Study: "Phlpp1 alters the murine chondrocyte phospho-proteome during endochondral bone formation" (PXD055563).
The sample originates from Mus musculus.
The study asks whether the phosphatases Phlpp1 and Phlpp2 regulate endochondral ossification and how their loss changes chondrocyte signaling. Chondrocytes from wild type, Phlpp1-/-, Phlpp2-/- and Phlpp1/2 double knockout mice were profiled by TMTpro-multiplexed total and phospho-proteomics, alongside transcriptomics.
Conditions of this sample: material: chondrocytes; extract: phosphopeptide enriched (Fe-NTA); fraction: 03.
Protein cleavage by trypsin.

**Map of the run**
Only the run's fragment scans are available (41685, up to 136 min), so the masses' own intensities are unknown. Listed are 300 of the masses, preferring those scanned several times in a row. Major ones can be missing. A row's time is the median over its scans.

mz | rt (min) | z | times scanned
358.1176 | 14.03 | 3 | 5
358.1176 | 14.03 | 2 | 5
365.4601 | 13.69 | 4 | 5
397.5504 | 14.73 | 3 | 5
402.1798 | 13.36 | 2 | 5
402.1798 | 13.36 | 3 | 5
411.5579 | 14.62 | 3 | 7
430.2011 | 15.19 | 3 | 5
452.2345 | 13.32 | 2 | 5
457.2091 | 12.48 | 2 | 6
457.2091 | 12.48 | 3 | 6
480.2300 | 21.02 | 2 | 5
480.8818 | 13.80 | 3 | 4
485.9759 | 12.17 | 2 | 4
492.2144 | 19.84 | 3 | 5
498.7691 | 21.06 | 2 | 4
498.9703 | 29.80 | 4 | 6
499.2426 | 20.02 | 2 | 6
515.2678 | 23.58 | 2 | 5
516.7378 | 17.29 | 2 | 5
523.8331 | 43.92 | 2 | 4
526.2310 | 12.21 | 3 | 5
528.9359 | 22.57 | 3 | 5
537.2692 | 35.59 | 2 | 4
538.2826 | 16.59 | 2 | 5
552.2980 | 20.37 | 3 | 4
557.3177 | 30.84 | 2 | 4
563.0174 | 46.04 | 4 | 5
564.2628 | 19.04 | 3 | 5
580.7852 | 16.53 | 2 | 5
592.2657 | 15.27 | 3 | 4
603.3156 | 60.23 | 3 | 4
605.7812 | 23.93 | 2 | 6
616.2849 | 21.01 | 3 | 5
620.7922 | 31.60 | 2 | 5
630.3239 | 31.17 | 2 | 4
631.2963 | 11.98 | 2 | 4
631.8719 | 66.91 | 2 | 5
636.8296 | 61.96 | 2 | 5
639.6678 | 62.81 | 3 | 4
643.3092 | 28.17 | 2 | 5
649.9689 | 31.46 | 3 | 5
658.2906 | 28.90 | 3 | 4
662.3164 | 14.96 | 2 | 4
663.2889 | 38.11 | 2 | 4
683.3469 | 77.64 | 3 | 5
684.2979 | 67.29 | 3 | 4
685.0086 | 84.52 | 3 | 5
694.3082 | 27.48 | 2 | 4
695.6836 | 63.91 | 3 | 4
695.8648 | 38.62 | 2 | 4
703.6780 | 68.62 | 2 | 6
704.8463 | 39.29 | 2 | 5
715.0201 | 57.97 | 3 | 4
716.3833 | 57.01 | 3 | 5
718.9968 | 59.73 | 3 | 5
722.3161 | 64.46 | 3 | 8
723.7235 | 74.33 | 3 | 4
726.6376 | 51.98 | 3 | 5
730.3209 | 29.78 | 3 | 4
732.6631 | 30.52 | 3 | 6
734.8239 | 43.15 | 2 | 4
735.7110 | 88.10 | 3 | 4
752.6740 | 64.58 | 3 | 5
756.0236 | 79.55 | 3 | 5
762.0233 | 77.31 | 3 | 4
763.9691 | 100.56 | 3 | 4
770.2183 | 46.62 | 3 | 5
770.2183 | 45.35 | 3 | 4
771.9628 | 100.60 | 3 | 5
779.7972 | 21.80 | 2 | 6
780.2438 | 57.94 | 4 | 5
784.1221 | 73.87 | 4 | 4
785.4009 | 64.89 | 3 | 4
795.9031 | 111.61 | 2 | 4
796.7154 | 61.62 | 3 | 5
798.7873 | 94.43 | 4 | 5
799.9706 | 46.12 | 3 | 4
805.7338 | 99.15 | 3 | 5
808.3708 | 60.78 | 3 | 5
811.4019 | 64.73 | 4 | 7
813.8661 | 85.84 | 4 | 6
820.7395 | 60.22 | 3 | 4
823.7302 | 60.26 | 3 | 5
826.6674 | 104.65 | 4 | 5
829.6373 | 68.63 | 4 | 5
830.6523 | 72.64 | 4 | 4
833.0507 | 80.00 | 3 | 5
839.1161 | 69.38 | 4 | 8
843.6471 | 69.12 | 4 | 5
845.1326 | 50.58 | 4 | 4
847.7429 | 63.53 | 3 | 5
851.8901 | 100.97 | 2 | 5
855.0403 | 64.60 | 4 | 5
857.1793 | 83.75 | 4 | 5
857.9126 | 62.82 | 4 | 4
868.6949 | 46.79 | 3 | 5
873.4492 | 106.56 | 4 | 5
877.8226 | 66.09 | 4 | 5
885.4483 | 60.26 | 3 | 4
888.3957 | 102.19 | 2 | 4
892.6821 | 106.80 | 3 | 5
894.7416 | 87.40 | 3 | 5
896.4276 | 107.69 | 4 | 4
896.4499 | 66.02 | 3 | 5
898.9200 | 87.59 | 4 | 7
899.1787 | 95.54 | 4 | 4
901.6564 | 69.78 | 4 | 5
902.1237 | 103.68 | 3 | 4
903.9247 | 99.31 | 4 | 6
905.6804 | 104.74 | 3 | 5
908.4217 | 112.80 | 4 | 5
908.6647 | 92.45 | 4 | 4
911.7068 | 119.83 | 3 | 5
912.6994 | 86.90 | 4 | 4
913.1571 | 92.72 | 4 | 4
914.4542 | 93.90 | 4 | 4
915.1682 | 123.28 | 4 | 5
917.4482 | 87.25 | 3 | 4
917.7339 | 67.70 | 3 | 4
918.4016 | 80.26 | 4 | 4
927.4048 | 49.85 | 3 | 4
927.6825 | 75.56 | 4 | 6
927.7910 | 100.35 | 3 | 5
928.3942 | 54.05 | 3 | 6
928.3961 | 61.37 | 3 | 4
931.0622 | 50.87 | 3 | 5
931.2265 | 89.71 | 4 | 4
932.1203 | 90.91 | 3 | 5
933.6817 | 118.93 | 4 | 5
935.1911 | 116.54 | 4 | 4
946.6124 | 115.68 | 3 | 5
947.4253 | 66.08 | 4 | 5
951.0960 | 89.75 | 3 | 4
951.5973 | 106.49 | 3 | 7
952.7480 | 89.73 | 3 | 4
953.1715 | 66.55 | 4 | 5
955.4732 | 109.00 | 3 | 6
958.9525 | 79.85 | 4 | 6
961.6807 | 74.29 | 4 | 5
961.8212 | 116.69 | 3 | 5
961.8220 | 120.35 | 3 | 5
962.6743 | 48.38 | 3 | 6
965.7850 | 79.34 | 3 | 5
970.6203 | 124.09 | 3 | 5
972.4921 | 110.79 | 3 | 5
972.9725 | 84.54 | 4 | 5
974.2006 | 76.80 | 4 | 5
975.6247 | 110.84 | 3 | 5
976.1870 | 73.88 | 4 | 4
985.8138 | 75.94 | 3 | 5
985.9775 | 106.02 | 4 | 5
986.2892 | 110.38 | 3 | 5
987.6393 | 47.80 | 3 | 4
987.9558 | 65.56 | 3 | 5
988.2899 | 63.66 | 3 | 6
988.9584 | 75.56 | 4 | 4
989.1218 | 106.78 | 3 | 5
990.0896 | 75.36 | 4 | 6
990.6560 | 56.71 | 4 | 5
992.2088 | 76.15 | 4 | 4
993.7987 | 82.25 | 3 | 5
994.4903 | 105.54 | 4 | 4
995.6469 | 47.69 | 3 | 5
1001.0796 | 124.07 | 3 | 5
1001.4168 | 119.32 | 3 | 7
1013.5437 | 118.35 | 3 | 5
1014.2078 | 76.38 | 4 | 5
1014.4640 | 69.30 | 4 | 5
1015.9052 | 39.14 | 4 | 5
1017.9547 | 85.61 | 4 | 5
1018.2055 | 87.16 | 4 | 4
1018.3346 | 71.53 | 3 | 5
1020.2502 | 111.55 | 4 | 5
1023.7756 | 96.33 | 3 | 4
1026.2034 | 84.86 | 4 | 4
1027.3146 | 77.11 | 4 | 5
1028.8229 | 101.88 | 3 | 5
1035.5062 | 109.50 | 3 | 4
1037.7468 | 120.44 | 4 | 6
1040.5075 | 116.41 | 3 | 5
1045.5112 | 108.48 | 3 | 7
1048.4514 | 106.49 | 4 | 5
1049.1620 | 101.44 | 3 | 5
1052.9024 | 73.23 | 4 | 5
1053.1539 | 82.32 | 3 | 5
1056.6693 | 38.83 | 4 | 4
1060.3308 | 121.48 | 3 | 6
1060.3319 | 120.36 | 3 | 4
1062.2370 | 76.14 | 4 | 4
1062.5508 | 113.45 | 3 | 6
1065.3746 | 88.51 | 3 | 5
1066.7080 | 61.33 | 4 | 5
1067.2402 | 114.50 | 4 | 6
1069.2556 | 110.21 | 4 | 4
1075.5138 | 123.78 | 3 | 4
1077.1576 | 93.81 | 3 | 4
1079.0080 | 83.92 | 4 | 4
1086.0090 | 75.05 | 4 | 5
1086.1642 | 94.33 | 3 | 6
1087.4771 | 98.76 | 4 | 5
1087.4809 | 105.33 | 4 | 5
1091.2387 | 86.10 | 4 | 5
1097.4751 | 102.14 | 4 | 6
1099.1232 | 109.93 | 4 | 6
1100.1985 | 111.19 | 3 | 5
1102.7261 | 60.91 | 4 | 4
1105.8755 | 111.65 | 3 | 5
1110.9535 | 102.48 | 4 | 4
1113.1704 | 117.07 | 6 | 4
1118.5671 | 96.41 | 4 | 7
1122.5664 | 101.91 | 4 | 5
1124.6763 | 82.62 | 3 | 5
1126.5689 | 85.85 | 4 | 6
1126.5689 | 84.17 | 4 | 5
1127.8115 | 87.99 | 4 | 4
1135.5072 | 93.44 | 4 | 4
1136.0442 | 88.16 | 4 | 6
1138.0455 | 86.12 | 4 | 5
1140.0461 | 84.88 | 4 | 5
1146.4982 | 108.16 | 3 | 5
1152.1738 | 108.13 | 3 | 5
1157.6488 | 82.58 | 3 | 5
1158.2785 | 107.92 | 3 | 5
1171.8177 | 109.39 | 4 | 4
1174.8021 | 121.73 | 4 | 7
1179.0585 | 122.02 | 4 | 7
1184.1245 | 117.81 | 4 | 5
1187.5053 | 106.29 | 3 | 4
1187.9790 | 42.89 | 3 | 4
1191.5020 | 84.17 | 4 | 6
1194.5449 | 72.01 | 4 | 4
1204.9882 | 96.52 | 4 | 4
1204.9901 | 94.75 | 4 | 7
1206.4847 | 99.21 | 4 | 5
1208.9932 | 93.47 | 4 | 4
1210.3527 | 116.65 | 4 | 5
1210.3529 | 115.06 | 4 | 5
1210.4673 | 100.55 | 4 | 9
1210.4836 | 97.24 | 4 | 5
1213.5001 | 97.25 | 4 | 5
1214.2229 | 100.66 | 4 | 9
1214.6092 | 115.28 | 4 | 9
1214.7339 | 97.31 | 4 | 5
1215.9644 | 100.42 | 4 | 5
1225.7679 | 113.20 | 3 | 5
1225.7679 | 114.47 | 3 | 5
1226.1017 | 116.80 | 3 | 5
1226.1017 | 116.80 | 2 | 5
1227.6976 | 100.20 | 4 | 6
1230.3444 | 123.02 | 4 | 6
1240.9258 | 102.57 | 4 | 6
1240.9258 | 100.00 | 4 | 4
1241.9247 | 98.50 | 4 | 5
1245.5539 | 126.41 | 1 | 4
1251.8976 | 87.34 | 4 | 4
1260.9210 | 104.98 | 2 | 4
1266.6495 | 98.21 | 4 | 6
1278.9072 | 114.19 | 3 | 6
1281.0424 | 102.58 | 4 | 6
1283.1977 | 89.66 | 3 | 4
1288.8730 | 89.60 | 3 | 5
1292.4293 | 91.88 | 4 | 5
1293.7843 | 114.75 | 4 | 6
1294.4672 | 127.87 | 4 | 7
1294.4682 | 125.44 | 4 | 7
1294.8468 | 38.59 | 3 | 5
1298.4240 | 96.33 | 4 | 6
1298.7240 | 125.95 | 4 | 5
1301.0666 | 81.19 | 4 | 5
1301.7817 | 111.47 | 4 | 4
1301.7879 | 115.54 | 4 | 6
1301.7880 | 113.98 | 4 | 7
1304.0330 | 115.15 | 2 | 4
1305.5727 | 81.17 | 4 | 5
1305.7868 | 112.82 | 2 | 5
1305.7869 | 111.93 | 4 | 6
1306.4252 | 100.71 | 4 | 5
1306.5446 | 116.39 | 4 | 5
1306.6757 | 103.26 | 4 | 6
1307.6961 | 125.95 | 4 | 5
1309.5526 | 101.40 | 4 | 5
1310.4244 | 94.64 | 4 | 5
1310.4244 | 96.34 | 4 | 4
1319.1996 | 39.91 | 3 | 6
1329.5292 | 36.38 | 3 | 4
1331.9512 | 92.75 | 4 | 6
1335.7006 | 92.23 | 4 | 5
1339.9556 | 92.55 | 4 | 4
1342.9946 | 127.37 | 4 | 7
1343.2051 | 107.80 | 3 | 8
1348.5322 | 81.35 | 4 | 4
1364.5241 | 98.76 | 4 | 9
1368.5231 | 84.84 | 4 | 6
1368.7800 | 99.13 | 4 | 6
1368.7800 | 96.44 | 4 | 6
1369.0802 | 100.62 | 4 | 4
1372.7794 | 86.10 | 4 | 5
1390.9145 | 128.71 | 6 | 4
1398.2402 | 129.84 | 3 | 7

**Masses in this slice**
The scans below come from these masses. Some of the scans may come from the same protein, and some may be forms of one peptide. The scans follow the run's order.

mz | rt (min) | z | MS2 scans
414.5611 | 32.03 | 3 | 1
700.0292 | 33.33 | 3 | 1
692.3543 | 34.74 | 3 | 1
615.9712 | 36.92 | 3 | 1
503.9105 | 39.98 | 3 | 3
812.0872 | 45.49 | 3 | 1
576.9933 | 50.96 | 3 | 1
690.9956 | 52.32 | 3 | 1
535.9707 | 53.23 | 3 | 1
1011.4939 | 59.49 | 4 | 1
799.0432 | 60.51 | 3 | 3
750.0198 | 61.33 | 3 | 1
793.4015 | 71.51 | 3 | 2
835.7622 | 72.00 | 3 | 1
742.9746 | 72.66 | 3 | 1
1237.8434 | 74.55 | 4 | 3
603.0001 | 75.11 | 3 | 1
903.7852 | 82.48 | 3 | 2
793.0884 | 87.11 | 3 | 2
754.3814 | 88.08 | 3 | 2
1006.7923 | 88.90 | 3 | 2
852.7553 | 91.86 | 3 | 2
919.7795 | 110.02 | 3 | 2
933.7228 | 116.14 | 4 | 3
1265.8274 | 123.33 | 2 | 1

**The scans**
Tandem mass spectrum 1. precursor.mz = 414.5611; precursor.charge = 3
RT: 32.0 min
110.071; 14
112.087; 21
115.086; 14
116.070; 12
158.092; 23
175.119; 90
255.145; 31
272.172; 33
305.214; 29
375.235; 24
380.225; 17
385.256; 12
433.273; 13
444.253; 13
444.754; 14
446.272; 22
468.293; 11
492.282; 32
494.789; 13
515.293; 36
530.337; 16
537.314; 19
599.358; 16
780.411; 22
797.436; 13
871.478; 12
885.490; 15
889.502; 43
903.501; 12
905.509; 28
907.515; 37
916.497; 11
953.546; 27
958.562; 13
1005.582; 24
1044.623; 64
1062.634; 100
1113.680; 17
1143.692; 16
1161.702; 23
Hits:
1. [TMTpro]-QRST[Phospho]LPR [possible, 60%]
2. [TMTpro]-QRS[Phospho]TLPR [unlikely, 20%]
The peaks do not settle the modification site.
Source protein: Tensin-2 (Tns2, Q8CGB6), if the peptide is right
Fragment ions (best match):
mz,ion
175.119,y1
272.172,y2
385.256,y3
433.273,b1
158.092,y1-NH3
255.145,y2-NH3
468.293,y4-H3PO4
380.225,b4-H3PO4++
112.087,imm R-NH3
305.214,whole tag

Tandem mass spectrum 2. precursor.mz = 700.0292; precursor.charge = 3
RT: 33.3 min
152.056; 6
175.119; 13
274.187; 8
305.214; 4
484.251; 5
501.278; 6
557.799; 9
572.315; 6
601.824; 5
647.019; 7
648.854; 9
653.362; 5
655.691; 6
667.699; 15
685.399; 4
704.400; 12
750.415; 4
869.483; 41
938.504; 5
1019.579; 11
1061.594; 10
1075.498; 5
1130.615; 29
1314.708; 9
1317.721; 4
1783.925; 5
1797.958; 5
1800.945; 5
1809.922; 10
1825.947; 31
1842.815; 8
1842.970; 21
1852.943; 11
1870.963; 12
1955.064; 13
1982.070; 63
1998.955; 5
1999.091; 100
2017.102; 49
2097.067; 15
Hits:
1. [TMTpro]-RQDTTRS[Phospho]PSLAPTQR [probable, 90%]
Source protein: Tensin-2 (Tns2, Q8CGB6)
Fragment ions:
mz,ion
175.119,y1
501.278,y4
572.315,y5
685.399,y6
869.483,y8
704.400,b3
484.251,y4-NH3
938.504,y9-H3PO4
648.854,y12-H3PO4++
750.415,b11-H3PO4++
305.214,whole tag

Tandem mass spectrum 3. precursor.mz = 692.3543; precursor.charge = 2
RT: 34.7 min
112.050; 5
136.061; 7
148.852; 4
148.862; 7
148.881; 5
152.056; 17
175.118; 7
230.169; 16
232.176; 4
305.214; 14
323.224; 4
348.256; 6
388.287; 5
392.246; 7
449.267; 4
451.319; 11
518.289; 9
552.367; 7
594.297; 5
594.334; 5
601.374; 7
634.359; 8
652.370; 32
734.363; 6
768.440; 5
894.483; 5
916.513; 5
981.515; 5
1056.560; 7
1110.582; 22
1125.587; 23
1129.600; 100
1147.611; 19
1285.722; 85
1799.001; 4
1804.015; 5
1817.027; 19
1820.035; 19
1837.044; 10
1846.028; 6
Hits:
1. [TMTpro]-SGS[Phospho]SETK[TMTpro] [probable, 90%]
Source protein: LIM domain only 7 (Lmo7, A0AAQ4VMW3)
Fragment ions:
mz,ion
451.319,y1
552.367,y2
768.440,y4
392.246,b1
449.267,b2
894.483,y6-H3PO4
518.289,b3-H3PO4
734.363,b5-H3PO4
305.214,whole tag

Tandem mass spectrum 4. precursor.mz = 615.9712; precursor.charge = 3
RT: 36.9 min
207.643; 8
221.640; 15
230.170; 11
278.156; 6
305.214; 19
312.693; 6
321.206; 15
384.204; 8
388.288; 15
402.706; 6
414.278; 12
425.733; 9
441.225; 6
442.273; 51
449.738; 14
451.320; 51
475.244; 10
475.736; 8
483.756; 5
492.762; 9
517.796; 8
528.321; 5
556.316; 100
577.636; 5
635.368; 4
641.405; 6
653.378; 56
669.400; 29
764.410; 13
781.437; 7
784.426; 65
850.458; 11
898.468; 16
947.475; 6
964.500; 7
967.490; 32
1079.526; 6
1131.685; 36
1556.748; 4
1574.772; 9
Hits:
1. [TMTpro]-HNLDNS[Phospho]QSDK[TMTpro] [confident, 99%]
Source protein: MKIAA3013 protein (Scaf11, Q6ZPE9)
Fragment ions:
mz,ion
451.320,y1
653.378,y3
781.437,y4
442.273,b1
221.640,b1++
556.316,b2
669.400,b3
784.426,b4
898.468,b5
449.738,b5++
635.368,y3-H2O
764.410,y4-NH3
850.458,y5-H3PO4
425.733,y5-H3PO4++
964.500,y6-H3PO4
1079.526,y7-H3PO4
384.204,b4-NH3++
441.225,b5-NH3++
967.490,b6-H3PO4
414.278,a1
528.321,a2
641.405,a3
305.214,whole tag

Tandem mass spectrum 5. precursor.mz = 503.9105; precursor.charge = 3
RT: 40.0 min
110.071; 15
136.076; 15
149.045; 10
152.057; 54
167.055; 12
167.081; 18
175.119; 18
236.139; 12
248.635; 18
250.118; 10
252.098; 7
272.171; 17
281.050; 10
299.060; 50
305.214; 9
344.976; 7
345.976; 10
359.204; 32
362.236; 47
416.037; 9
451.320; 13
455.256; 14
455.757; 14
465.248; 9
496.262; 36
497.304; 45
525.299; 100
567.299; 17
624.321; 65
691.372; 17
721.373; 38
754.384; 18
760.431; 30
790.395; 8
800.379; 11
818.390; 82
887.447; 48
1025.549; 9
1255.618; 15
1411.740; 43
Hits:
1. [TMTpro]-GYPS[Phospho]PGAHSPR [confident, 99%]
Source protein: Tensin-2 (Tns2, Q8CGB6)
Fragment ions:
mz,ion
175.119,y1
272.171,y2
359.204,y3
496.262,y4
248.635,y4++
567.299,y5
624.321,y6
721.373,y7
362.236,b1
525.299,b2
790.395,y8-H3PO4
887.447,y9-H3PO4
691.372,b4-H3PO4
497.304,a2
110.071,imm H
136.076,imm Y
305.214,whole tag

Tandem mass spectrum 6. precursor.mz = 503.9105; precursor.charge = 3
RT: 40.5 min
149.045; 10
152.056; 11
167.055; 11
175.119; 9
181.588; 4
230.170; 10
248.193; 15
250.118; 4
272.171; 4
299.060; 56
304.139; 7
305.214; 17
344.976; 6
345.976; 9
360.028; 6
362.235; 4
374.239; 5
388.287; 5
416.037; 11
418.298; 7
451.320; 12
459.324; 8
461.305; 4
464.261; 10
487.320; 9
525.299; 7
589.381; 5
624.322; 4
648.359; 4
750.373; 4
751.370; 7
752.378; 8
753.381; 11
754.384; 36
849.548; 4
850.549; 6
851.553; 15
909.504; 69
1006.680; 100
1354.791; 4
Hits:
1. [TMTpro]-GYPS[Phospho]PGAHSPR [possible, 45%]
2. [TMTpro]-GYPSPGAHS[Phospho]PR [possible, 40%]
The peaks do not settle the modification site.
Source protein: Tensin-2 (Tns2, Q8CGB6)
Fragment ions (best match):
mz,ion
175.119,y1
272.171,y2
624.322,y6
362.235,b1
525.299,b2
305.214,whole tag

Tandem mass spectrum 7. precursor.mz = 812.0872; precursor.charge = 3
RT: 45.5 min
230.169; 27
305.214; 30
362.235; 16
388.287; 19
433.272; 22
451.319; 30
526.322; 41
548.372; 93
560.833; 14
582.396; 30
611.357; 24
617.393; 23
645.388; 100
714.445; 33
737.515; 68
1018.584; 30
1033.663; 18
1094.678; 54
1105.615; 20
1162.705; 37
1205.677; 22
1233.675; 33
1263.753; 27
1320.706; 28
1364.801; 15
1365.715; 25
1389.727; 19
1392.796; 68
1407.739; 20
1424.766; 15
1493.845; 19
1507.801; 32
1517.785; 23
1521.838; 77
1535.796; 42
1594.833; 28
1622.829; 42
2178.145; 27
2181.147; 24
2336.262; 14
Hits:
1. [TMTpro]-RETVVESQSSQSPS[Phospho]PK[TMTpro] [confident, 99%]
Source protein: MKIAA3013 protein (Scaf11, Q6ZPE9)
Fragment ions:
mz,ion
451.319,y1
548.372,y2
1018.584,b6
1105.615,b7
1233.675,b8
1320.706,b9
1407.739,b10
1535.796,b11
1622.829,b12
617.393,y3-H3PO4
714.445,y4-H3PO4
1389.727,b10-H2O
1517.785,b11-H2O
1205.677,a8
1507.801,a11
1594.833,a12
305.214,whole tag

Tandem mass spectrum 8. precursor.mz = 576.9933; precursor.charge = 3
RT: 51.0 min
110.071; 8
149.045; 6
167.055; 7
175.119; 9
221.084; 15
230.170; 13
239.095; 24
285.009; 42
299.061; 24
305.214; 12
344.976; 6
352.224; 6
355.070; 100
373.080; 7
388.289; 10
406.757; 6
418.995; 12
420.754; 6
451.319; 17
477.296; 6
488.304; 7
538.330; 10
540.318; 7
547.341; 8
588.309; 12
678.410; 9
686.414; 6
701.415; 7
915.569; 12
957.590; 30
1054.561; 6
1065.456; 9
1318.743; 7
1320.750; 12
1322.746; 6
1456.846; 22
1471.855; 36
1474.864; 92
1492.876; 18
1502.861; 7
Hits:
1. [TMTpro]-RIEHLGS[Phospho]TK[TMTpro] [likely, 80%]
2. [TMTpro]-RIEHLGST[Phospho]K[TMTpro] [unlikely, 5%]
The peaks do not settle the modification site.
Source protein: Tensin-2 (Tns2, Q8CGB6)
Fragment ions (best match):
mz,ion
451.319,y1
352.224,b3++
420.754,b4++
477.296,b5++
678.410,y4-H3PO4
686.414,b3-NH3
540.318,b7-H3PO4++
110.071,imm H
305.214,whole tag

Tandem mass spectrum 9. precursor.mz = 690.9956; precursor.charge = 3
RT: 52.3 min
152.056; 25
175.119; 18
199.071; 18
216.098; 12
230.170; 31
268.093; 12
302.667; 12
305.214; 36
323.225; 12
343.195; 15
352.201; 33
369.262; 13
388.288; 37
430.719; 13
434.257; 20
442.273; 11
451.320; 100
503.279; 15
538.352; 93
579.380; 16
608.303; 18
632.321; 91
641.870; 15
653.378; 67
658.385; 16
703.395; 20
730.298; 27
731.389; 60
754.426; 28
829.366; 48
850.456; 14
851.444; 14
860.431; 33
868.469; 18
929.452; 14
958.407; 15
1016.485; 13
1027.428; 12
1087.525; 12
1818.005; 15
Hits:
1. [TMTpro]-ES[Phospho]EVESSANTDSK[TMTpro] [confident, 99%]
Source protein: MKIAA3013 protein (Scaf11, Q6ZPE9)
Fragment ions:
mz,ion
451.320,y1
538.352,y2
653.378,y3
754.426,y4
868.469,y5
434.257,b1
730.298,b3
829.366,b4
958.407,b5
850.456,y5-H2O
851.444,y5-NH3
503.279,b2-H3PO4
632.321,b3-H3PO4
731.389,b4-H3PO4
860.431,b5-H3PO4
1027.428,b6-H2O
216.098,internal NT
305.214,whole tag

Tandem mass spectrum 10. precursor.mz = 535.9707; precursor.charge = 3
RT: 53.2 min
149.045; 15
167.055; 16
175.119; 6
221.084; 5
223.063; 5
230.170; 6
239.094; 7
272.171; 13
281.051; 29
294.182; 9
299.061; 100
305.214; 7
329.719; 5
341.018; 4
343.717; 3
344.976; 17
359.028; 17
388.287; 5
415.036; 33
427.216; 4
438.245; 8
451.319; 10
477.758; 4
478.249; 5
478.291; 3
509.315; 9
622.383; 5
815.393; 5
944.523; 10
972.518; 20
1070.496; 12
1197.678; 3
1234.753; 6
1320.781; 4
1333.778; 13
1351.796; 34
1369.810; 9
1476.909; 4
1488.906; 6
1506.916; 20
Hits:
1. [TMTpro]-RGS[Phospho]VSLGNK[TMTpro] [probable, 90%]
Source protein: Sorbitol dehydrogenase (Sord, Q64442)
Fragment ions:
mz,ion
451.319,y1
622.383,y3
294.182,b3-H3PO4++
343.717,b4-H3PO4++
427.216,b5-H2O++
305.214,whole tag

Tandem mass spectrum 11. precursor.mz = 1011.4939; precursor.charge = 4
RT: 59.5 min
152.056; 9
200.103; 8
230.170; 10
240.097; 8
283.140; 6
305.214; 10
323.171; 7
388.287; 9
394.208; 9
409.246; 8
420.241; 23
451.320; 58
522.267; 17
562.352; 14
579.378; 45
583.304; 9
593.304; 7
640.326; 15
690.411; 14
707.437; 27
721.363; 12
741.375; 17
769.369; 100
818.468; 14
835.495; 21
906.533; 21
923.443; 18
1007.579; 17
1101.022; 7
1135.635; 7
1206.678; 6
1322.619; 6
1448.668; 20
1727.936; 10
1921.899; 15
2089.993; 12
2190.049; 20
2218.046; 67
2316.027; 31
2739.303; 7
Hits:
1. [TMTpro]-DYGEPGPSSGAGS[Phospho]PYGRPAQPPQAQAQTAQQQK[TMTpro] [probable, 95%]
Source protein: Fos-related antigen 1 (Fosl1, P48755)
Fragment ions:
mz,ion
451.320,y1
579.378,y2
707.437,y3
835.495,y4
906.533,y5
1007.579,y6
1135.635,y7
1206.678,y8
1727.936,y13
420.241,b1
583.304,b2
640.326,b3
769.369,b4
923.443,b6
1322.619,b11
2316.027,b20
562.352,y2-NH3
690.411,y3-NH3
818.468,y4-NH3
1448.668,b13-H3PO4
1921.899,b17-H3PO4
2089.993,b19-H3PO4
2218.046,b20-H3PO4
2739.303,b25-H3PO4
741.375,a4
200.103,internal AQ
323.171,internal QPP
394.208,internal PAQP
522.267,internal PPQAQ
593.304,internal PPQAQA
305.214,whole tag

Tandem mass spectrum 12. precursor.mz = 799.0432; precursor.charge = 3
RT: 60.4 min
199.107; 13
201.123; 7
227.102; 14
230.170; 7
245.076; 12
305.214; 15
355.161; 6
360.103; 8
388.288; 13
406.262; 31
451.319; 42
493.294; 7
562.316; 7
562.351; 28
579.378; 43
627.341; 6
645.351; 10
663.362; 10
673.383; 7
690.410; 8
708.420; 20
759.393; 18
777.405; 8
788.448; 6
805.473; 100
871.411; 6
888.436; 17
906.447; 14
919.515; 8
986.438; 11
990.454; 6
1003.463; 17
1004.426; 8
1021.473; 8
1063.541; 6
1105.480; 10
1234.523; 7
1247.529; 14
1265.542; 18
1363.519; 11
Hits:
1. [TMTpro]-TSS[Phospho]TNEDEDLNPEQK[TMTpro] [likely, 75%]
2. [TMTpro]-TSST[Phospho]NEDEDLNPEQK[TMTpro] [unlikely, 20%]
The peaks do not settle the modification site.
Source protein: Isoform ALF1A of Transcription factor 12 (Tcf12, Q61286-2) (or a close relative)
Fragment ions (best match):
mz,ion
451.319,y1
579.378,y2
708.420,y3
805.473,y4
919.515,y5
406.262,b1
493.294,b2
1004.426,b6
1363.519,b9
562.351,y2-NH3
690.410,y3-H2O
788.448,y4-NH3
562.316,b3-H3PO4
663.362,b4-H3PO4
777.405,b5-H3PO4
906.447,b6-H3PO4
1021.473,b7-H3PO4
1265.542,b9-H3PO4
199.107,internal PE-CO
227.102,internal PE
245.076,internal ED
355.161,internal PEQ
360.103,internal DED
305.214,whole tag

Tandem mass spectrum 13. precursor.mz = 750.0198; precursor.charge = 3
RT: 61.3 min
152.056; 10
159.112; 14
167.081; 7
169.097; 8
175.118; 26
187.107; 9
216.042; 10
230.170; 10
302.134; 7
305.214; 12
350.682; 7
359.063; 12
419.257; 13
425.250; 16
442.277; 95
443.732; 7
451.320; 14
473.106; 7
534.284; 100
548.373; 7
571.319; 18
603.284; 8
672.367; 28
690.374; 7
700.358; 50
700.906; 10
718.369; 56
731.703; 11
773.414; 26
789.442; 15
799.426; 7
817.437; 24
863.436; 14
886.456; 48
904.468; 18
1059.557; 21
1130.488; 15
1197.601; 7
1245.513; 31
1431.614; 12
Hits:
1. [TMTpro]-NDPSVSVDY[Phospho]NTTEPAVR [confident, 98%]
Source protein: Tensin-2 (Tns2, Q8CGB6)
Fragment ions:
mz,ion
175.118,y1
442.277,y4
571.319,y5
672.367,y6
773.414,y7
1130.488,y9
1245.513,y10
1431.614,y12
419.257,b1
534.284,b2
718.369,b4
817.437,b5
904.468,b6
425.250,y4-NH3
700.358,b4-H2O
799.426,b5-H2O
886.456,b6-H2O
690.374,a4
789.442,a5
159.112,internal SV-CO
169.097,internal PA
187.107,internal SV
302.134,internal SVD
359.063,internal DY[Phospho]
473.106,internal DY[Phospho]N
216.042,imm Y(ph)
305.214,whole tag

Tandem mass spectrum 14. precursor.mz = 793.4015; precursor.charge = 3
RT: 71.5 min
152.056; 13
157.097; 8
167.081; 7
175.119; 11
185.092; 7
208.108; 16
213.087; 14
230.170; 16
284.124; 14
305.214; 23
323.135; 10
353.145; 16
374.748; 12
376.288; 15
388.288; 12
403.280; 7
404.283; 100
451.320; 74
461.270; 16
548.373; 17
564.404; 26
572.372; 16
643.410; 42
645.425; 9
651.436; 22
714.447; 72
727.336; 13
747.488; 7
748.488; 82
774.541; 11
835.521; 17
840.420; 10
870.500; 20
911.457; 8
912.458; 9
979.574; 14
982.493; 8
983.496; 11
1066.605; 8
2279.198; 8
Hits:
1. [TMTpro]-VPAAASS[Phospho]PSC[Carbamidomethyl]SGSSPSLK[TMTpro] [probable, 85%]
2. [TMTpro]-VPAAAS[Phospho]SPSC[Carbamidomethyl]SGSSPSLK[TMTpro] [unlikely, 10%]
The peaks do not settle the modification site.
Source protein: Glutamine and serine-rich protein 1 (Qser1, A0A338P6K9)
Fragment ions (best match):
mz,ion
451.320,y1
564.404,y2
651.436,y3
748.488,y4
374.748,y4++
835.521,y5
979.574,y7
1066.605,y8
404.283,b1
572.372,b3
643.410,b4
714.447,b5
870.500,b7-H3PO4
376.288,a1
157.097,internal PS-CO
167.081,internal PS-H2O
185.092,internal PS
305.214,whole tag

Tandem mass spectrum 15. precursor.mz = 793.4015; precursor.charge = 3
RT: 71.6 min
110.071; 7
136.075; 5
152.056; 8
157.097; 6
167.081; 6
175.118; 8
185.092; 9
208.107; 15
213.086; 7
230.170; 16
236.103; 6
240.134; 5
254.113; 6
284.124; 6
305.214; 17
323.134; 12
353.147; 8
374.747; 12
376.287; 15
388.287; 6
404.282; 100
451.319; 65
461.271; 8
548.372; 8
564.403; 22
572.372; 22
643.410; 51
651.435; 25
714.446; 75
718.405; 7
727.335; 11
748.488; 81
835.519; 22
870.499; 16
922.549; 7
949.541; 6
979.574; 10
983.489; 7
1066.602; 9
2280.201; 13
Same precursor as scan 14 and at about the same time. Recurring here: that scan's y1, y2, y3, y4, y4++, y5, y7 and y8.
Hits:
1. [TMTpro]-VPAAASS[Phospho]PSC[Carbamidomethyl]SGSSPSLK[TMTpro] [probable, 85%]
2. [TMTpro]-VPAAAS[Phospho]SPSC[Carbamidomethyl]SGSSPSLK[TMTpro] [unlikely, 10%]
The peaks do not settle the modification site.
Source protein: Glutamine and serine-rich protein 1 (Qser1, A0A338P6K9)
Fragment ions (best match):
mz,ion
451.319,y1
564.403,y2
651.435,y3
748.488,y4
374.747,y4++
835.519,y5
922.549,y6
979.574,y7
1066.602,y8
404.282,b1
572.372,b3
643.410,b4
714.446,b5
870.499,b7-H3PO4
376.287,a1
157.097,internal PS-CO
167.081,internal PS-H2O
185.092,internal PS
240.134,internal PAA
305.214,whole tag

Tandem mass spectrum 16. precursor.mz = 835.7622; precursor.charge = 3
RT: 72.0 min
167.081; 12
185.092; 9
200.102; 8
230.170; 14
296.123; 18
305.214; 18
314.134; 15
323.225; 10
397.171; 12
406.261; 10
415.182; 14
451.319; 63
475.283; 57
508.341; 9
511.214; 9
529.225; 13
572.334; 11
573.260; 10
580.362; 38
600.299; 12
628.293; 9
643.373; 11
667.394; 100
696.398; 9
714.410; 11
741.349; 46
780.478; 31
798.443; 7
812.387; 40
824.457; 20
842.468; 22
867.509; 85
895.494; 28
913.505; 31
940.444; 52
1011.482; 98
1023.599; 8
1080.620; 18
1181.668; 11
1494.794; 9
Hits:
1. [TMTpro]-TS[Phospho]PAAQAPSETGGVSLSEK[TMTpro] [confident, 99%]
Source protein: Glutamine and serine-rich protein 1 (Qser1, A0A338P6K9)
Fragment ions:
mz,ion
451.319,y1
580.362,y2
667.394,y3
780.478,y4
867.509,y5
1023.599,y7
1080.620,y8
1181.668,y9
1494.794,y12
406.261,b1
573.260,b2
741.349,b4
812.387,b5
940.444,b6
1011.482,b7
475.283,b2-H3PO4
572.334,b3-H3PO4
643.373,b4-H3PO4
714.410,b5-H3PO4
842.468,b6-H3PO4
913.505,b7-H3PO4
167.081,internal PS-H2O
185.092,internal PS
200.102,internal AQ
296.123,internal PSE-H2O
314.134,internal PSE
415.182,internal PSET
529.225,internal PSETGG
305.214,whole tag

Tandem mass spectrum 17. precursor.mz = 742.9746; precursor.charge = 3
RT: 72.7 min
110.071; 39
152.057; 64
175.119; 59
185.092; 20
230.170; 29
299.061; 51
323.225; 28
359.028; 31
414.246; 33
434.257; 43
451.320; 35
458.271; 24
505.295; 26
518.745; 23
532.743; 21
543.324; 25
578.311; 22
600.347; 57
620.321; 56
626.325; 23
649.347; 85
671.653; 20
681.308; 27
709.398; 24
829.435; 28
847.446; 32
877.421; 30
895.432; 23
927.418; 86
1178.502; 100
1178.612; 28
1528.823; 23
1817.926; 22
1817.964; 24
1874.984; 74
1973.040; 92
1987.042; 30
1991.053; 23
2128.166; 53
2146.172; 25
Hits:
1. [TMTpro]-EFC[Carbamidomethyl]ADHDIS[Phospho]PDT[Phospho]SLR [possible, 45%]
2. [TMTpro]-EFC[Carbamidomethyl]ADHDIS[Phospho]PDTS[Phospho]LR [possible, 40%]
The peaks do not settle the modification site.
Source protein: MKIAA3013 protein (Scaf11, Q6ZPE9)
Fragment ions (best match):
mz,ion
175.119,y1
434.257,b1
927.418,b5
532.743,b6++
458.271,y4-H3PO4
681.308,b9-H3PO4++
110.071,imm H

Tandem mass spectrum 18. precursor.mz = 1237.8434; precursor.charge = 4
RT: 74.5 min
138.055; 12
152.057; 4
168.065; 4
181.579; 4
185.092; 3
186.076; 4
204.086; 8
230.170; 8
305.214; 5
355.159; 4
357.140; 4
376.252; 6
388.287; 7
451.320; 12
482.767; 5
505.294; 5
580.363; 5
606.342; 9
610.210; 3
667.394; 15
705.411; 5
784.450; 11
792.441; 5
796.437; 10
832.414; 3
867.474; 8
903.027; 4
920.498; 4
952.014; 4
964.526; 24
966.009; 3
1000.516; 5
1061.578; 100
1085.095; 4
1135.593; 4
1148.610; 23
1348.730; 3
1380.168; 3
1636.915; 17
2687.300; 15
Hits:
1. [TMTpro]-AETVSQSQK[TMTpro]S[Phospho]PVSNYSEC[Carbamidomethyl]DAPGNSNSSVSISPPAESEK[TMTpro] isolated at M+1 [likely, 75%]
2. [TMTpro]-AETVSQSQK[TMTpro]SPVSNYS[Phospho]EC[Carbamidomethyl]DAPGNSN[Deamidated]SSVSISPPAESEK[TMTpro] [unlikely, 10%]
3. [TMTpro]-AETVSQSQK[TMTpro]SPVSNYS[Phospho]EC[Carbamidomethyl]DAPGN[Deamidated]SNSSVSISPPAESEK[TMTpro] [unlikely, 10%]
Source protein: MKIAA3013 protein (Scaf11, Q6ZPE9)
Fragment ions (best match):
mz,ion
451.320,y1
580.363,y2
667.394,y3
796.437,y4
867.474,y5
964.526,y6
482.767,y6++
1061.578,y7
1148.610,y8
1348.730,y10
376.252,b1
505.294,b2
606.342,b3
705.411,b4
792.441,b5
920.498,b6
1135.593,b8
784.450,b9++
966.009,b12++
1636.915,b10-H3PO4
1000.516,b13-H2O++
1380.168,b20-H3PO4++
185.092,internal SP
305.214,whole tag

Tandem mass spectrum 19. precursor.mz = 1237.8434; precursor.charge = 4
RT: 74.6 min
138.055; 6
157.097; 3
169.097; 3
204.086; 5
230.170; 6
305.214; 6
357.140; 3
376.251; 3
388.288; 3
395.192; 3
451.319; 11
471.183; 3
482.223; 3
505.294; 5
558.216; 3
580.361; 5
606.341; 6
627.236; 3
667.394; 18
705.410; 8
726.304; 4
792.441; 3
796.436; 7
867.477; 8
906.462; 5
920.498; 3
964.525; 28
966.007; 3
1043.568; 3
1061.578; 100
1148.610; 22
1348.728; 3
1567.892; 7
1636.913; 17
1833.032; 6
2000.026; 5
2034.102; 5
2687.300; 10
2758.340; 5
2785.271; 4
Hits:
1. [TMTpro]-AETVSQSQK[TMTpro]S[Phospho]PVSNYSEC[Carbamidomethyl]DAPGNSN[Deamidated]SSVSISPPAESEK[TMTpro] [possible, 40%]
2. [TMTpro]-AETVSQSQK[TMTpro]S[Phospho]PVSNYSEC[Carbamidomethyl]DAPGN[Deamidated]SNSSVSISPPAESEK[TMTpro] [possible, 40%]
3. [TMTpro]-AETVSQSQK[TMTpro]S[Phospho]PVSN[Deamidated]YSEC[Carbamidomethyl]DAPGNSNSSVSISPPAESEK[TMTpro] [unlikely, 5%]
4. [TMTpro]-AETVSQSQK[TMTpro]S[Phospho]PVSNYSEC[Carbamidomethyl]DAPGNSNSSVSISPPAESEK[TMTpro] isolated at M+1 [unlikely, 5%]
Either deamidation, or the instrument picked a heavier isotope.
Source protein: MKIAA3013 protein (Scaf11, Q6ZPE9)
Fragment ions (best match):
mz,ion
451.319,y1
580.361,y2
667.394,y3
796.436,y4
867.477,y5
964.525,y6
1061.578,y7
1148.610,y8
1348.728,y10
376.251,b1
505.294,b2
606.341,b3
705.410,b4
792.441,b5
920.498,b6
1567.892,b9
966.007,b12++
1043.568,y7-H2O
1636.913,b10-H3PO4
1833.032,b12-H3PO4
2000.026,b13-H2O
2034.102,b14-H3PO4
169.097,internal AP
395.192,internal PPAE
471.183,internal PGNSN[Deamidated]
482.223,internal PPAES
558.216,internal PGNSN[Deamidated]S
305.214,whole tag

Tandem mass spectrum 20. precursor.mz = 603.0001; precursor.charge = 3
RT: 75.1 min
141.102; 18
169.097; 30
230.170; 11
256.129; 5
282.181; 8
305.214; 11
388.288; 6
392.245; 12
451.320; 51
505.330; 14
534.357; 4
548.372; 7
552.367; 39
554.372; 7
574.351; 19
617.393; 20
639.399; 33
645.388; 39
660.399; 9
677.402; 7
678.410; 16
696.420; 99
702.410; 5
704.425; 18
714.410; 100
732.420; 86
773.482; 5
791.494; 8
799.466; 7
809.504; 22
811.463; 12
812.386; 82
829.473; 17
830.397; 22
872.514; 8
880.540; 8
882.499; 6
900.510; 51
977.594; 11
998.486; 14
Hits:
1. [TMTpro]-SLS[Phospho]ASPALGSTK[TMTpro] [confident, 98%]
Source protein: NAD kinase (Nadk, P58058)
Fragment ions:
mz,ion
451.320,y1
552.367,y2
639.399,y3
696.420,y4
809.504,y5
880.540,y6
977.594,y7
392.245,b1
505.330,b2
830.397,b5
998.486,b7
534.357,y2-H2O
678.410,y4-H2O
791.494,y5-H2O
574.351,b3-H3PO4
645.388,b4-H3PO4
732.420,b5-H3PO4
812.386,b5-H2O
829.473,b6-H3PO4
900.510,b7-H3PO4
141.102,internal PA-CO
169.097,internal PA
256.129,internal ASP
282.181,internal PAL
305.214,whole tag

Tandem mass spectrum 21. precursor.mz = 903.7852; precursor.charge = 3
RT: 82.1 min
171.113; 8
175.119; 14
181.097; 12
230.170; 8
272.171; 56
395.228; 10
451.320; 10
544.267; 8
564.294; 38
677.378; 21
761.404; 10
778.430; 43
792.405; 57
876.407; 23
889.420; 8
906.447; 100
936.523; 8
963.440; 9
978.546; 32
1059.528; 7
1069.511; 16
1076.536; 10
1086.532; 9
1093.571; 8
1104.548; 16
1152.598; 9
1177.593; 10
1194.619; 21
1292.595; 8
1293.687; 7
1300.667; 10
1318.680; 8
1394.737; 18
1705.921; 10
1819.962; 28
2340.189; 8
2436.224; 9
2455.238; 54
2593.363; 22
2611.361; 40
Hits:
1. [TMTpro]-GSDIDNPTLTVTDISPPSRS[Phospho]PR [probable, 90%]
2. [TMTpro]-GSDIDNPTLTVTDISPPS[Phospho]RSPR [unlikely, 10%]
The peaks do not settle the modification site.
Source protein: mitogen-activated protein kinase kinase kinase (Map3k2, G5E8L8)
Fragment ions (best match):
mz,ion
175.119,y1
272.171,y2
876.407,y7
963.440,y8
1292.595,y11
564.294,b3
677.378,b4
792.405,b5
906.447,b6
1104.548,b8
1318.680,b10
778.430,y7-H3PO4
978.546,y9-H3PO4
1093.571,y10-H3PO4
1194.619,y11-H3PO4
1293.687,y12-H3PO4
1394.737,y13-H3PO4
1705.921,y16-H3PO4
1819.962,y17-H3PO4
889.420,b6-NH3
1086.532,b8-H2O
1300.667,b10-H2O
2340.189,b20-H3PO4
395.228,internal ISPP

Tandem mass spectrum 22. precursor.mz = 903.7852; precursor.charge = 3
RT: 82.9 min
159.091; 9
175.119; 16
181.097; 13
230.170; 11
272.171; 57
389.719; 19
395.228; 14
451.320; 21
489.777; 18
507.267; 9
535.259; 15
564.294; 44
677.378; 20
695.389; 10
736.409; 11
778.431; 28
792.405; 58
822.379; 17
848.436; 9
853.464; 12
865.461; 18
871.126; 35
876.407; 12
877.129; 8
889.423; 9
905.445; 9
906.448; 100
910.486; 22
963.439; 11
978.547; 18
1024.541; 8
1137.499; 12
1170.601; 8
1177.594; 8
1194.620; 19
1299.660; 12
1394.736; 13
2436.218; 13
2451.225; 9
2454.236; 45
Same precursor as scan 21. Recurring here: scan 21's b3, b4, b5, b6, y1, y2, y7 and y8.
Hits:
1. [TMTpro]-GSDIDNPTLTVTDISPPSRS[Phospho]PR [probable, 90%]
2. [TMTpro]-GSDIDNPTLTVTDISPPS[Phospho]RSPR [unlikely, 5%]
The peaks do not settle the modification site.
Source protein: mitogen-activated protein kinase kinase kinase (Map3k2, G5E8L8)
Fragment ions (best match):
mz,ion
175.119,y1
272.171,y2
876.407,y7
963.439,y8
564.294,b3
677.378,b4
792.405,b5
906.448,b6
778.431,y7-H3PO4
389.719,y7-H3PO4++
865.461,y8-H3PO4
978.547,y9-H3PO4
489.777,y9-H3PO4++
1194.620,y11-H3PO4
1394.736,y13-H3PO4
853.464,y16-H3PO4++
910.486,y17-H3PO4++
1024.541,y19-H3PO4++
889.423,b6-NH3
1170.601,b20-H3PO4++
871.126,p-H3PO4+++
395.228,internal ISPP

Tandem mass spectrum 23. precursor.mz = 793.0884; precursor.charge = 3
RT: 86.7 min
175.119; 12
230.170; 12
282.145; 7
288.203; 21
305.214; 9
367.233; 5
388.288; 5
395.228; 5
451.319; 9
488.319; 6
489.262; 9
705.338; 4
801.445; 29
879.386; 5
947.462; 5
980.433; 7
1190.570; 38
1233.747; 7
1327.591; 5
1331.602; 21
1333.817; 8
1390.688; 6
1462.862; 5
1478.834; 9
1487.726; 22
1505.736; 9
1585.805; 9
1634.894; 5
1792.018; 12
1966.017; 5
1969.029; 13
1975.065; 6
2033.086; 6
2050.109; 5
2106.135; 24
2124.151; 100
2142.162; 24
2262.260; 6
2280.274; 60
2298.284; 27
Hits:
1. [TMTpro]-S[Phospho]DSELEVK[TMTpro]PSESLLR [likely, 75%]
2. [TMTpro]-SDS[Phospho]ELEVK[TMTpro]PSESLLR [unlikely, 25%]
The peaks do not settle the modification site.
Source protein: Phosphatidate phosphatase LPIN2 (Lpin2, Q99PI5)
Fragment ions (best match):
mz,ion
175.119,y1
288.203,y2
488.319,y4
801.445,y7
1233.747,y8
489.262,b2-H3PO4
705.338,b4-H3PO4
947.462,b6-H3PO4
1478.834,b8-H3PO4
305.214,whole tag

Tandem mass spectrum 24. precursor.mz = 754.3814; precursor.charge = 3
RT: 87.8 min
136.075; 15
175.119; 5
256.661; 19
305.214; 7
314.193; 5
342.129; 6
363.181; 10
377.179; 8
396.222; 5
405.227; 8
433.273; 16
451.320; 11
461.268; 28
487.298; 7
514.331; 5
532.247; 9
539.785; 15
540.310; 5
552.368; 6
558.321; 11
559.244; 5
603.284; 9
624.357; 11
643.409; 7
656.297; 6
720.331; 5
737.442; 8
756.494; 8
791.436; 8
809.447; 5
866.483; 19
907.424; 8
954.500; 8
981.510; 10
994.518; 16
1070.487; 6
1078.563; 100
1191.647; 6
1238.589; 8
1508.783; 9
Hits:
1. [TMTpro]-SS[Phospho]PPPGYIPDELHQIAR [likely, 75%]
2. [TMTpro]-S[Phospho]SPPPGYIPDELHQIAR [unlikely, 25%]
The peaks do not settle the modification site.
Source protein: mitogen-activated protein kinase kinase kinase (Map3k2, G5E8L8)
Fragment ions (best match):
mz,ion
175.119,y1
487.298,y4
624.357,y5
737.442,y6
866.483,y7
981.510,y8
1078.563,y9
539.785,y9++
1191.647,y10
1508.783,y13
559.244,b2
656.297,b3
907.424,b6
1070.487,b7
461.268,b2-H3PO4
558.321,b3-H3PO4
809.447,b6-H3PO4
342.129,internal PDE
720.331,internal PDELHQ
136.075,imm Y
305.214,whole tag

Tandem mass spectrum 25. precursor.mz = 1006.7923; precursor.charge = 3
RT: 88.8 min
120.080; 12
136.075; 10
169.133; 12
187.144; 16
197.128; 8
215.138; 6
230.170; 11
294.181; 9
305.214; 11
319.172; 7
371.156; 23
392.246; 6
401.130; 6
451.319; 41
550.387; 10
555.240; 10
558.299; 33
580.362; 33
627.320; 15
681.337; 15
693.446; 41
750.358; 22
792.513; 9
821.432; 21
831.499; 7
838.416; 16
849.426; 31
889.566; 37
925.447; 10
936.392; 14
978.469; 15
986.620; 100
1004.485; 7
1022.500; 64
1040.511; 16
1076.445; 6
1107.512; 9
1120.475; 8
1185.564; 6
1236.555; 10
Hits:
1. [TMTpro]-SSSDS[Phospho]VEEETVDSDT[Phospho]PPVLEK[TMTpro] [possible, 40%]
2. [TMTpro]-SSSDS[Phospho]VEEETVDS[Phospho]DTPPVLEK[TMTpro] [unlikely, 35%]
3. [TMTpro]-SSSDS[Phospho]VEEET[Phospho]VDSDTPPVLEK[TMTpro] [unlikely, 20%]
The peaks do not settle the modification site.
Source protein: MKIAA3013 protein (Scaf11, Q6ZPE9)
Fragment ions (best match):
mz,ion
451.319,y1
580.362,y2
693.446,y3
792.513,y4
889.566,y5
986.620,y6
392.246,b1
681.337,b4
1076.445,b7
750.358,b5-H3PO4
849.426,b6-H3PO4
978.469,b7-H3PO4
1107.512,b8-H3PO4
1236.555,b9-H3PO4
169.133,internal PV-CO
197.128,internal PV
294.181,internal PPV
305.214,whole tag

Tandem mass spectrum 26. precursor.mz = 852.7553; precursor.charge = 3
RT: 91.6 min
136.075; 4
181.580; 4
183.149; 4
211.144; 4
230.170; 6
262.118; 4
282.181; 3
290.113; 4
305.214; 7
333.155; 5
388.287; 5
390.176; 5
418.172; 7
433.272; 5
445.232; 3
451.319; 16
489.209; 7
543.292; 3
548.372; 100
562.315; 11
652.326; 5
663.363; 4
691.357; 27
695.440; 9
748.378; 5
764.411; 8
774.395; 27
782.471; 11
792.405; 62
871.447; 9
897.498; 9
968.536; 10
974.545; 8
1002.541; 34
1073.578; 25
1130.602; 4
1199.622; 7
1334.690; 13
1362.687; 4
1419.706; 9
Hits:
1. [TMTpro]-GAEETPLAGS[Phospho]YGAADSFPK[TMTpro] [confident, 98%]
Source protein: Ras-related GTP-binding protein C (Rragc, Q99K70)
Fragment ions:
mz,ion
451.319,y1
548.372,y2
695.440,y3
782.471,y4
897.498,y5
968.536,y6
433.272,b2
562.315,b3
691.357,b4
792.405,b5
1002.541,b7
1073.578,b8
1130.602,b9
774.395,b5-H2O
871.447,b6-H2O
1199.622,b10-H3PO4
1362.687,b11-H3PO4
1419.706,b12-H3PO4
663.363,a4
764.411,a5
974.545,a7
183.149,internal PL-CO
211.144,internal PL
282.181,internal PLA
136.075,imm Y
305.214,whole tag

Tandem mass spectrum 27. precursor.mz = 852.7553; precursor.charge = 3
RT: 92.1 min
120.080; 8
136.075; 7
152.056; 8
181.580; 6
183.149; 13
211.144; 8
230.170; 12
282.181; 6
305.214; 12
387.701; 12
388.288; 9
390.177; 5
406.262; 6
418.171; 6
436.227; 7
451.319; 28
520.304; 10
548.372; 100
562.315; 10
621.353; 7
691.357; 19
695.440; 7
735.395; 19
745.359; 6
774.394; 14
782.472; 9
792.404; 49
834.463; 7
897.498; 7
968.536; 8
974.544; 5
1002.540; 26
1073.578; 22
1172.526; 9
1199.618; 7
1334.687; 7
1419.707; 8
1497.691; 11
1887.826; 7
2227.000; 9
Same precursor as scan 26. Recurring here: scan 26's b7, b8, y1, y2, y3, y4, y5 and y6.
Hits:
1. [TMTpro]-GAEETPLAGS[Phospho]YGAADSFPK[TMTpro] [probable, 95%]
Source protein: Ras-related GTP-binding protein C (Rragc, Q99K70)
Fragment ions:
mz,ion
451.319,y1
548.372,y2
695.440,y3
782.472,y4
897.498,y5
968.536,y6
562.315,b3
691.357,b4
792.404,b5
1002.540,b7
1073.578,b8
774.394,b5-H2O
1199.618,b10-H3PO4
1419.707,b12-H3PO4
974.544,a7
183.149,internal PL-CO
211.144,internal PL
282.181,internal PLA
120.080,imm F
136.075,imm Y
305.214,whole tag

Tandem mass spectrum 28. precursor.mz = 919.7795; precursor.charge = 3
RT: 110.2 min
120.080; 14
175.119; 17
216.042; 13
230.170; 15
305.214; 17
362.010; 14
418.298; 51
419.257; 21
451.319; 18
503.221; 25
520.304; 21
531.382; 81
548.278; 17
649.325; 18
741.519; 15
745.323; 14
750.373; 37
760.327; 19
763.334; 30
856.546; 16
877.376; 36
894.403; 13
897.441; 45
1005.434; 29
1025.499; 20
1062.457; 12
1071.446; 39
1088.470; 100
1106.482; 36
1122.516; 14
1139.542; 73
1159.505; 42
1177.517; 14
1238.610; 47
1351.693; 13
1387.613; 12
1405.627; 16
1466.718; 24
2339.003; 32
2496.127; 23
Hits: no reliable match

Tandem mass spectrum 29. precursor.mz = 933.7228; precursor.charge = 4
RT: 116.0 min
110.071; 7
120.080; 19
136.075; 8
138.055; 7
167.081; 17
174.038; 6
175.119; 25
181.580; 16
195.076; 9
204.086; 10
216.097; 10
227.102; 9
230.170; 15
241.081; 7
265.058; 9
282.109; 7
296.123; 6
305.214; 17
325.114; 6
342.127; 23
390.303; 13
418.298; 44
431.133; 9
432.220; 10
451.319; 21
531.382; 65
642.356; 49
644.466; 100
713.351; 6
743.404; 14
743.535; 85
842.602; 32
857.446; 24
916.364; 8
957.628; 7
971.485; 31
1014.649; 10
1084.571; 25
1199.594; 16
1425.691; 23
Hits:
1. [TMTpro]-ILLVVN[Deamidated]GS[Phospho]TQATNLEPSPSPEDLNNTPLGAER [probable, 90%]
Source protein: mitogen-activated protein kinase kinase kinase (Map3k2, G5E8L8)
Fragment ions:
mz,ion
175.119,y1
432.220,y4
642.356,y6
743.404,y7
857.446,y8
971.485,y9
1084.571,y10
1199.594,y11
1425.691,y13
713.351,y13++
418.298,b1
531.382,b2
644.466,b3
743.535,b4
842.602,b5
957.628,b6
1014.649,b7
390.303,a1
216.097,internal TN
227.102,internal EP
342.127,internal PED
305.214,whole tag

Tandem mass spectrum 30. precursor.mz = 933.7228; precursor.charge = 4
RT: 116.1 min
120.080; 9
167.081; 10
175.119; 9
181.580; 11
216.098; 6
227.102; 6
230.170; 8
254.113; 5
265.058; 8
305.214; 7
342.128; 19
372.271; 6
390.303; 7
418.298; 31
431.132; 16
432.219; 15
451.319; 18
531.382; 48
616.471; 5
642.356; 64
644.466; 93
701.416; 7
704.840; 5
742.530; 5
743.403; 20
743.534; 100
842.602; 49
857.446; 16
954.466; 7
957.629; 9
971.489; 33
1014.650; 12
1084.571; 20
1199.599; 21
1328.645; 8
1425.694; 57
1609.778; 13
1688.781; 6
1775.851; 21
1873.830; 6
The same precursor as scan 29 and at about the same time. A modification may sit on another residue here, which would move the fragments between the two sites. The peaks in common include scan 29's y4, y6, y7, y8, y9, y10, y11 and y13.
Hits:
1. [TMTpro]-ILLVVN[Deamidated]GSTQATNLEPS[Phospho]PSPEDLNNTPLGAER [probable, 90%]
Source protein: mitogen-activated protein kinase kinase kinase (Map3k2, G5E8L8)
Fragment ions:
mz,ion
175.119,y1
432.219,y4
642.356,y6
743.403,y7
857.446,y8
971.489,y9
1084.571,y10
1199.599,y11
1328.645,y12
1425.694,y13
1609.778,y15
1873.830,y17
418.298,b1
531.382,b2
644.466,b3
743.534,b4
842.602,b5
957.629,b6
1014.650,b7
954.466,y9-NH3
704.840,y13-NH3++
1775.851,y17-H3PO4
390.303,a1
616.471,a3
216.098,internal TN
227.102,internal EP
265.058,internal PS[Phospho]
342.128,internal PED
305.214,whole tag

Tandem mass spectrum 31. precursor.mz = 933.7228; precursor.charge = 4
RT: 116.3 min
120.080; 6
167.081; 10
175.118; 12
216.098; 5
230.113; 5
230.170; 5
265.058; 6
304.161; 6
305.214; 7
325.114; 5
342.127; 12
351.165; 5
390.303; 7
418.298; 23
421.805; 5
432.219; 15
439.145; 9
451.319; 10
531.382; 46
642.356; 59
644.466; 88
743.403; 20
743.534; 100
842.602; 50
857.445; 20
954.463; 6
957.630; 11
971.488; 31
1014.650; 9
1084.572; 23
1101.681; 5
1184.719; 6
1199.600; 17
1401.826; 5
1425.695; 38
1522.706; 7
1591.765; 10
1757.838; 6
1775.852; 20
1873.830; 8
The same precursor as scan 29 and at about the same time. A modification may sit on another residue here, which would move the fragments between the two sites. Recurring here: scan 29's y4, y6, y7, y8, y9, y10, y11 and y13.
Hits:
1. [TMTpro]-ILLVVN[Deamidated]GSTQATNLEPS[Phospho]PSPEDLNNTPLGAER [probable, 90%]
Source protein: mitogen-activated protein kinase kinase kinase (Map3k2, G5E8L8)
Fragment ions:
mz,ion
175.118,y1
304.161,y2
432.219,y4
642.356,y6
743.403,y7
857.445,y8
971.488,y9
1084.572,y10
1199.600,y11
1425.695,y13
1873.830,y17
418.298,b1
531.382,b2
644.466,b3
743.534,b4
842.602,b5
957.630,b6
1014.650,b7
1101.681,b8
1401.826,b11
954.463,y9-NH3
1591.765,y15-H2O
1775.852,y17-H3PO4
1184.719,b9-H2O
390.303,a1
216.098,internal TN
230.113,internal TQ
265.058,internal PS[Phospho]
342.127,internal PED
305.214,whole tag

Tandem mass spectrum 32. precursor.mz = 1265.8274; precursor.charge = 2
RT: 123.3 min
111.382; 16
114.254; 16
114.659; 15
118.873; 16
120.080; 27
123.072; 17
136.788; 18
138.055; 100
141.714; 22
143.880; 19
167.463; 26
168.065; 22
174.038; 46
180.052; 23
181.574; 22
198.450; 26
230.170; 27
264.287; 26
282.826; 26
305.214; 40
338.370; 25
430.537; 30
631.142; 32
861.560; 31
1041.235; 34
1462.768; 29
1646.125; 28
Hits: unidentified

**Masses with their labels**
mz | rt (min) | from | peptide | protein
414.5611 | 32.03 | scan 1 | [TMTpro]-QRST[Phospho]LPR (uncertain) | Tns2, if the peptide is right
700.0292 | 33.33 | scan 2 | [TMTpro]-RQDTTRS[Phospho]PSLAPTQR | Tns2
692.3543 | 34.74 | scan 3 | [TMTpro]-SGS[Phospho]SETK[TMTpro] | Lmo7
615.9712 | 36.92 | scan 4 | [TMTpro]-HNLDNS[Phospho]QSDK[TMTpro] | Scaf11
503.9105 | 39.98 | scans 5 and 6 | [TMTpro]-GYPS[Phospho]PGAHSPR | Tns2
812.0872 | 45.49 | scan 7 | [TMTpro]-RETVVESQSSQSPS[Phospho]PK[TMTpro] | Scaf11
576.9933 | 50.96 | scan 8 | [TMTpro]-RIEHLGS[Phospho]TK[TMTpro] (site uncertain) | Tns2
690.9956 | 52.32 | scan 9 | [TMTpro]-ES[Phospho]EVESSANTDSK[TMTpro] | Scaf11
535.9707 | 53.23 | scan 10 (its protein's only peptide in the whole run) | [TMTpro]-RGS[Phospho]VSLGNK[TMTpro] | Sord (rests on one peptide)
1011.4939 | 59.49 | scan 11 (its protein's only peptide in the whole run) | [TMTpro]-DYGEPGPSSGAGS[Phospho]PYGRPAQPPQAQAQTAQQQK[TMTpro] | Fosl1 (rests on one peptide)
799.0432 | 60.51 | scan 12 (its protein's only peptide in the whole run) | [TMTpro]-TSS[Phospho]TNEDEDLNPEQK[TMTpro] (site uncertain) | Tcf12 (or a close relative) (rests on one peptide)
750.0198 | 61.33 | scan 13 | [TMTpro]-NDPSVSVDY[Phospho]NTTEPAVR | Tns2
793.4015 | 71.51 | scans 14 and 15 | [TMTpro]-VPAAASS[Phospho]PSC[Carbamidomethyl]SGSSPSLK[TMTpro] (site uncertain) | Qser1
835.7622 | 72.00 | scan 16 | [TMTpro]-TS[Phospho]PAAQAPSETGGVSLSEK[TMTpro] | Qser1
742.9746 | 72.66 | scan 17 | [TMTpro]-EFC[Carbamidomethyl]ADHDIS[Phospho]PDT[Phospho]SLR (site uncertain) | Scaf11
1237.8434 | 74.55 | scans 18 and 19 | [TMTpro]-AETVSQSQK[TMTpro]S[Phospho]PVSNYSEC[Carbamidomethyl]DAPGNSNSSVSISPPAESEK[TMTpro] isolated at M+1 (modification uncertain) | Scaf11
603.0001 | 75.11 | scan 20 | [TMTpro]-SLS[Phospho]ASPALGSTK[TMTpro] | Nadk
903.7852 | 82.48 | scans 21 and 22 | [TMTpro]-GSDIDNPTLTVTDISPPSRS[Phospho]PR (site uncertain) | Map3k2
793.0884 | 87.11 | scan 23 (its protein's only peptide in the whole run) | [TMTpro]-S[Phospho]DSELEVK[TMTpro]PSESLLR (site uncertain) | Lpin2 (rests on one peptide)
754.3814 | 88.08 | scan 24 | [TMTpro]-SS[Phospho]PPPGYIPDELHQIAR (site uncertain) | Map3k2
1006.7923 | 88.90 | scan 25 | [TMTpro]-SSSDS[Phospho]VEEETVDSDT[Phospho]PPVLEK[TMTpro] (site uncertain) | Scaf11
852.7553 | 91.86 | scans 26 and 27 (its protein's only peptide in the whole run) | [TMTpro]-GAEETPLAGS[Phospho]YGAADSFPK[TMTpro] | Rragc (rests on one peptide)
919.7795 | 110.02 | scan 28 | unknown | -
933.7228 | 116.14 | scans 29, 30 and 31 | [TMTpro]-ILLVVN[Deamidated]GSTQATNLEPS[Phospho]PSPEDLNNTPLGAER | Map3k2
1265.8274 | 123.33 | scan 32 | unknown | -

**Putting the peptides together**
- Scans 2, 5, 6, 8 and 13: 4 peptides of Tensin-2 (Tns2, Q8CGB6). These scans cover residues 96-104, 436-452, 817-827 and 925-939 of its 1400 residues. Scan 1 may belong here too.
- Scans 4, 7, 9, 17, 18, 19 and 25: 6 peptides of MKIAA3013 protein (Scaf11, Q6ZPE9). These scans cover residues 354-391, 425-445, 517-531, 726-735, 786-798 and 873-888 of its 1461 residues.
- Scans 14, 15 and 16: 2 peptides of Glutamine and serine-rich protein 1 (Qser1, A0A338P6K9). These scans cover residues 35-52 and 1248-1266 of its 1788 residues.
- Scans 21, 22, 24, 29, 30 and 31: 3 peptides of mitogen-activated protein kinase kinase kinase (Map3k2, G5E8L8). These scans cover residues 117-148, 163-179 and 330-351 of its 619 residues.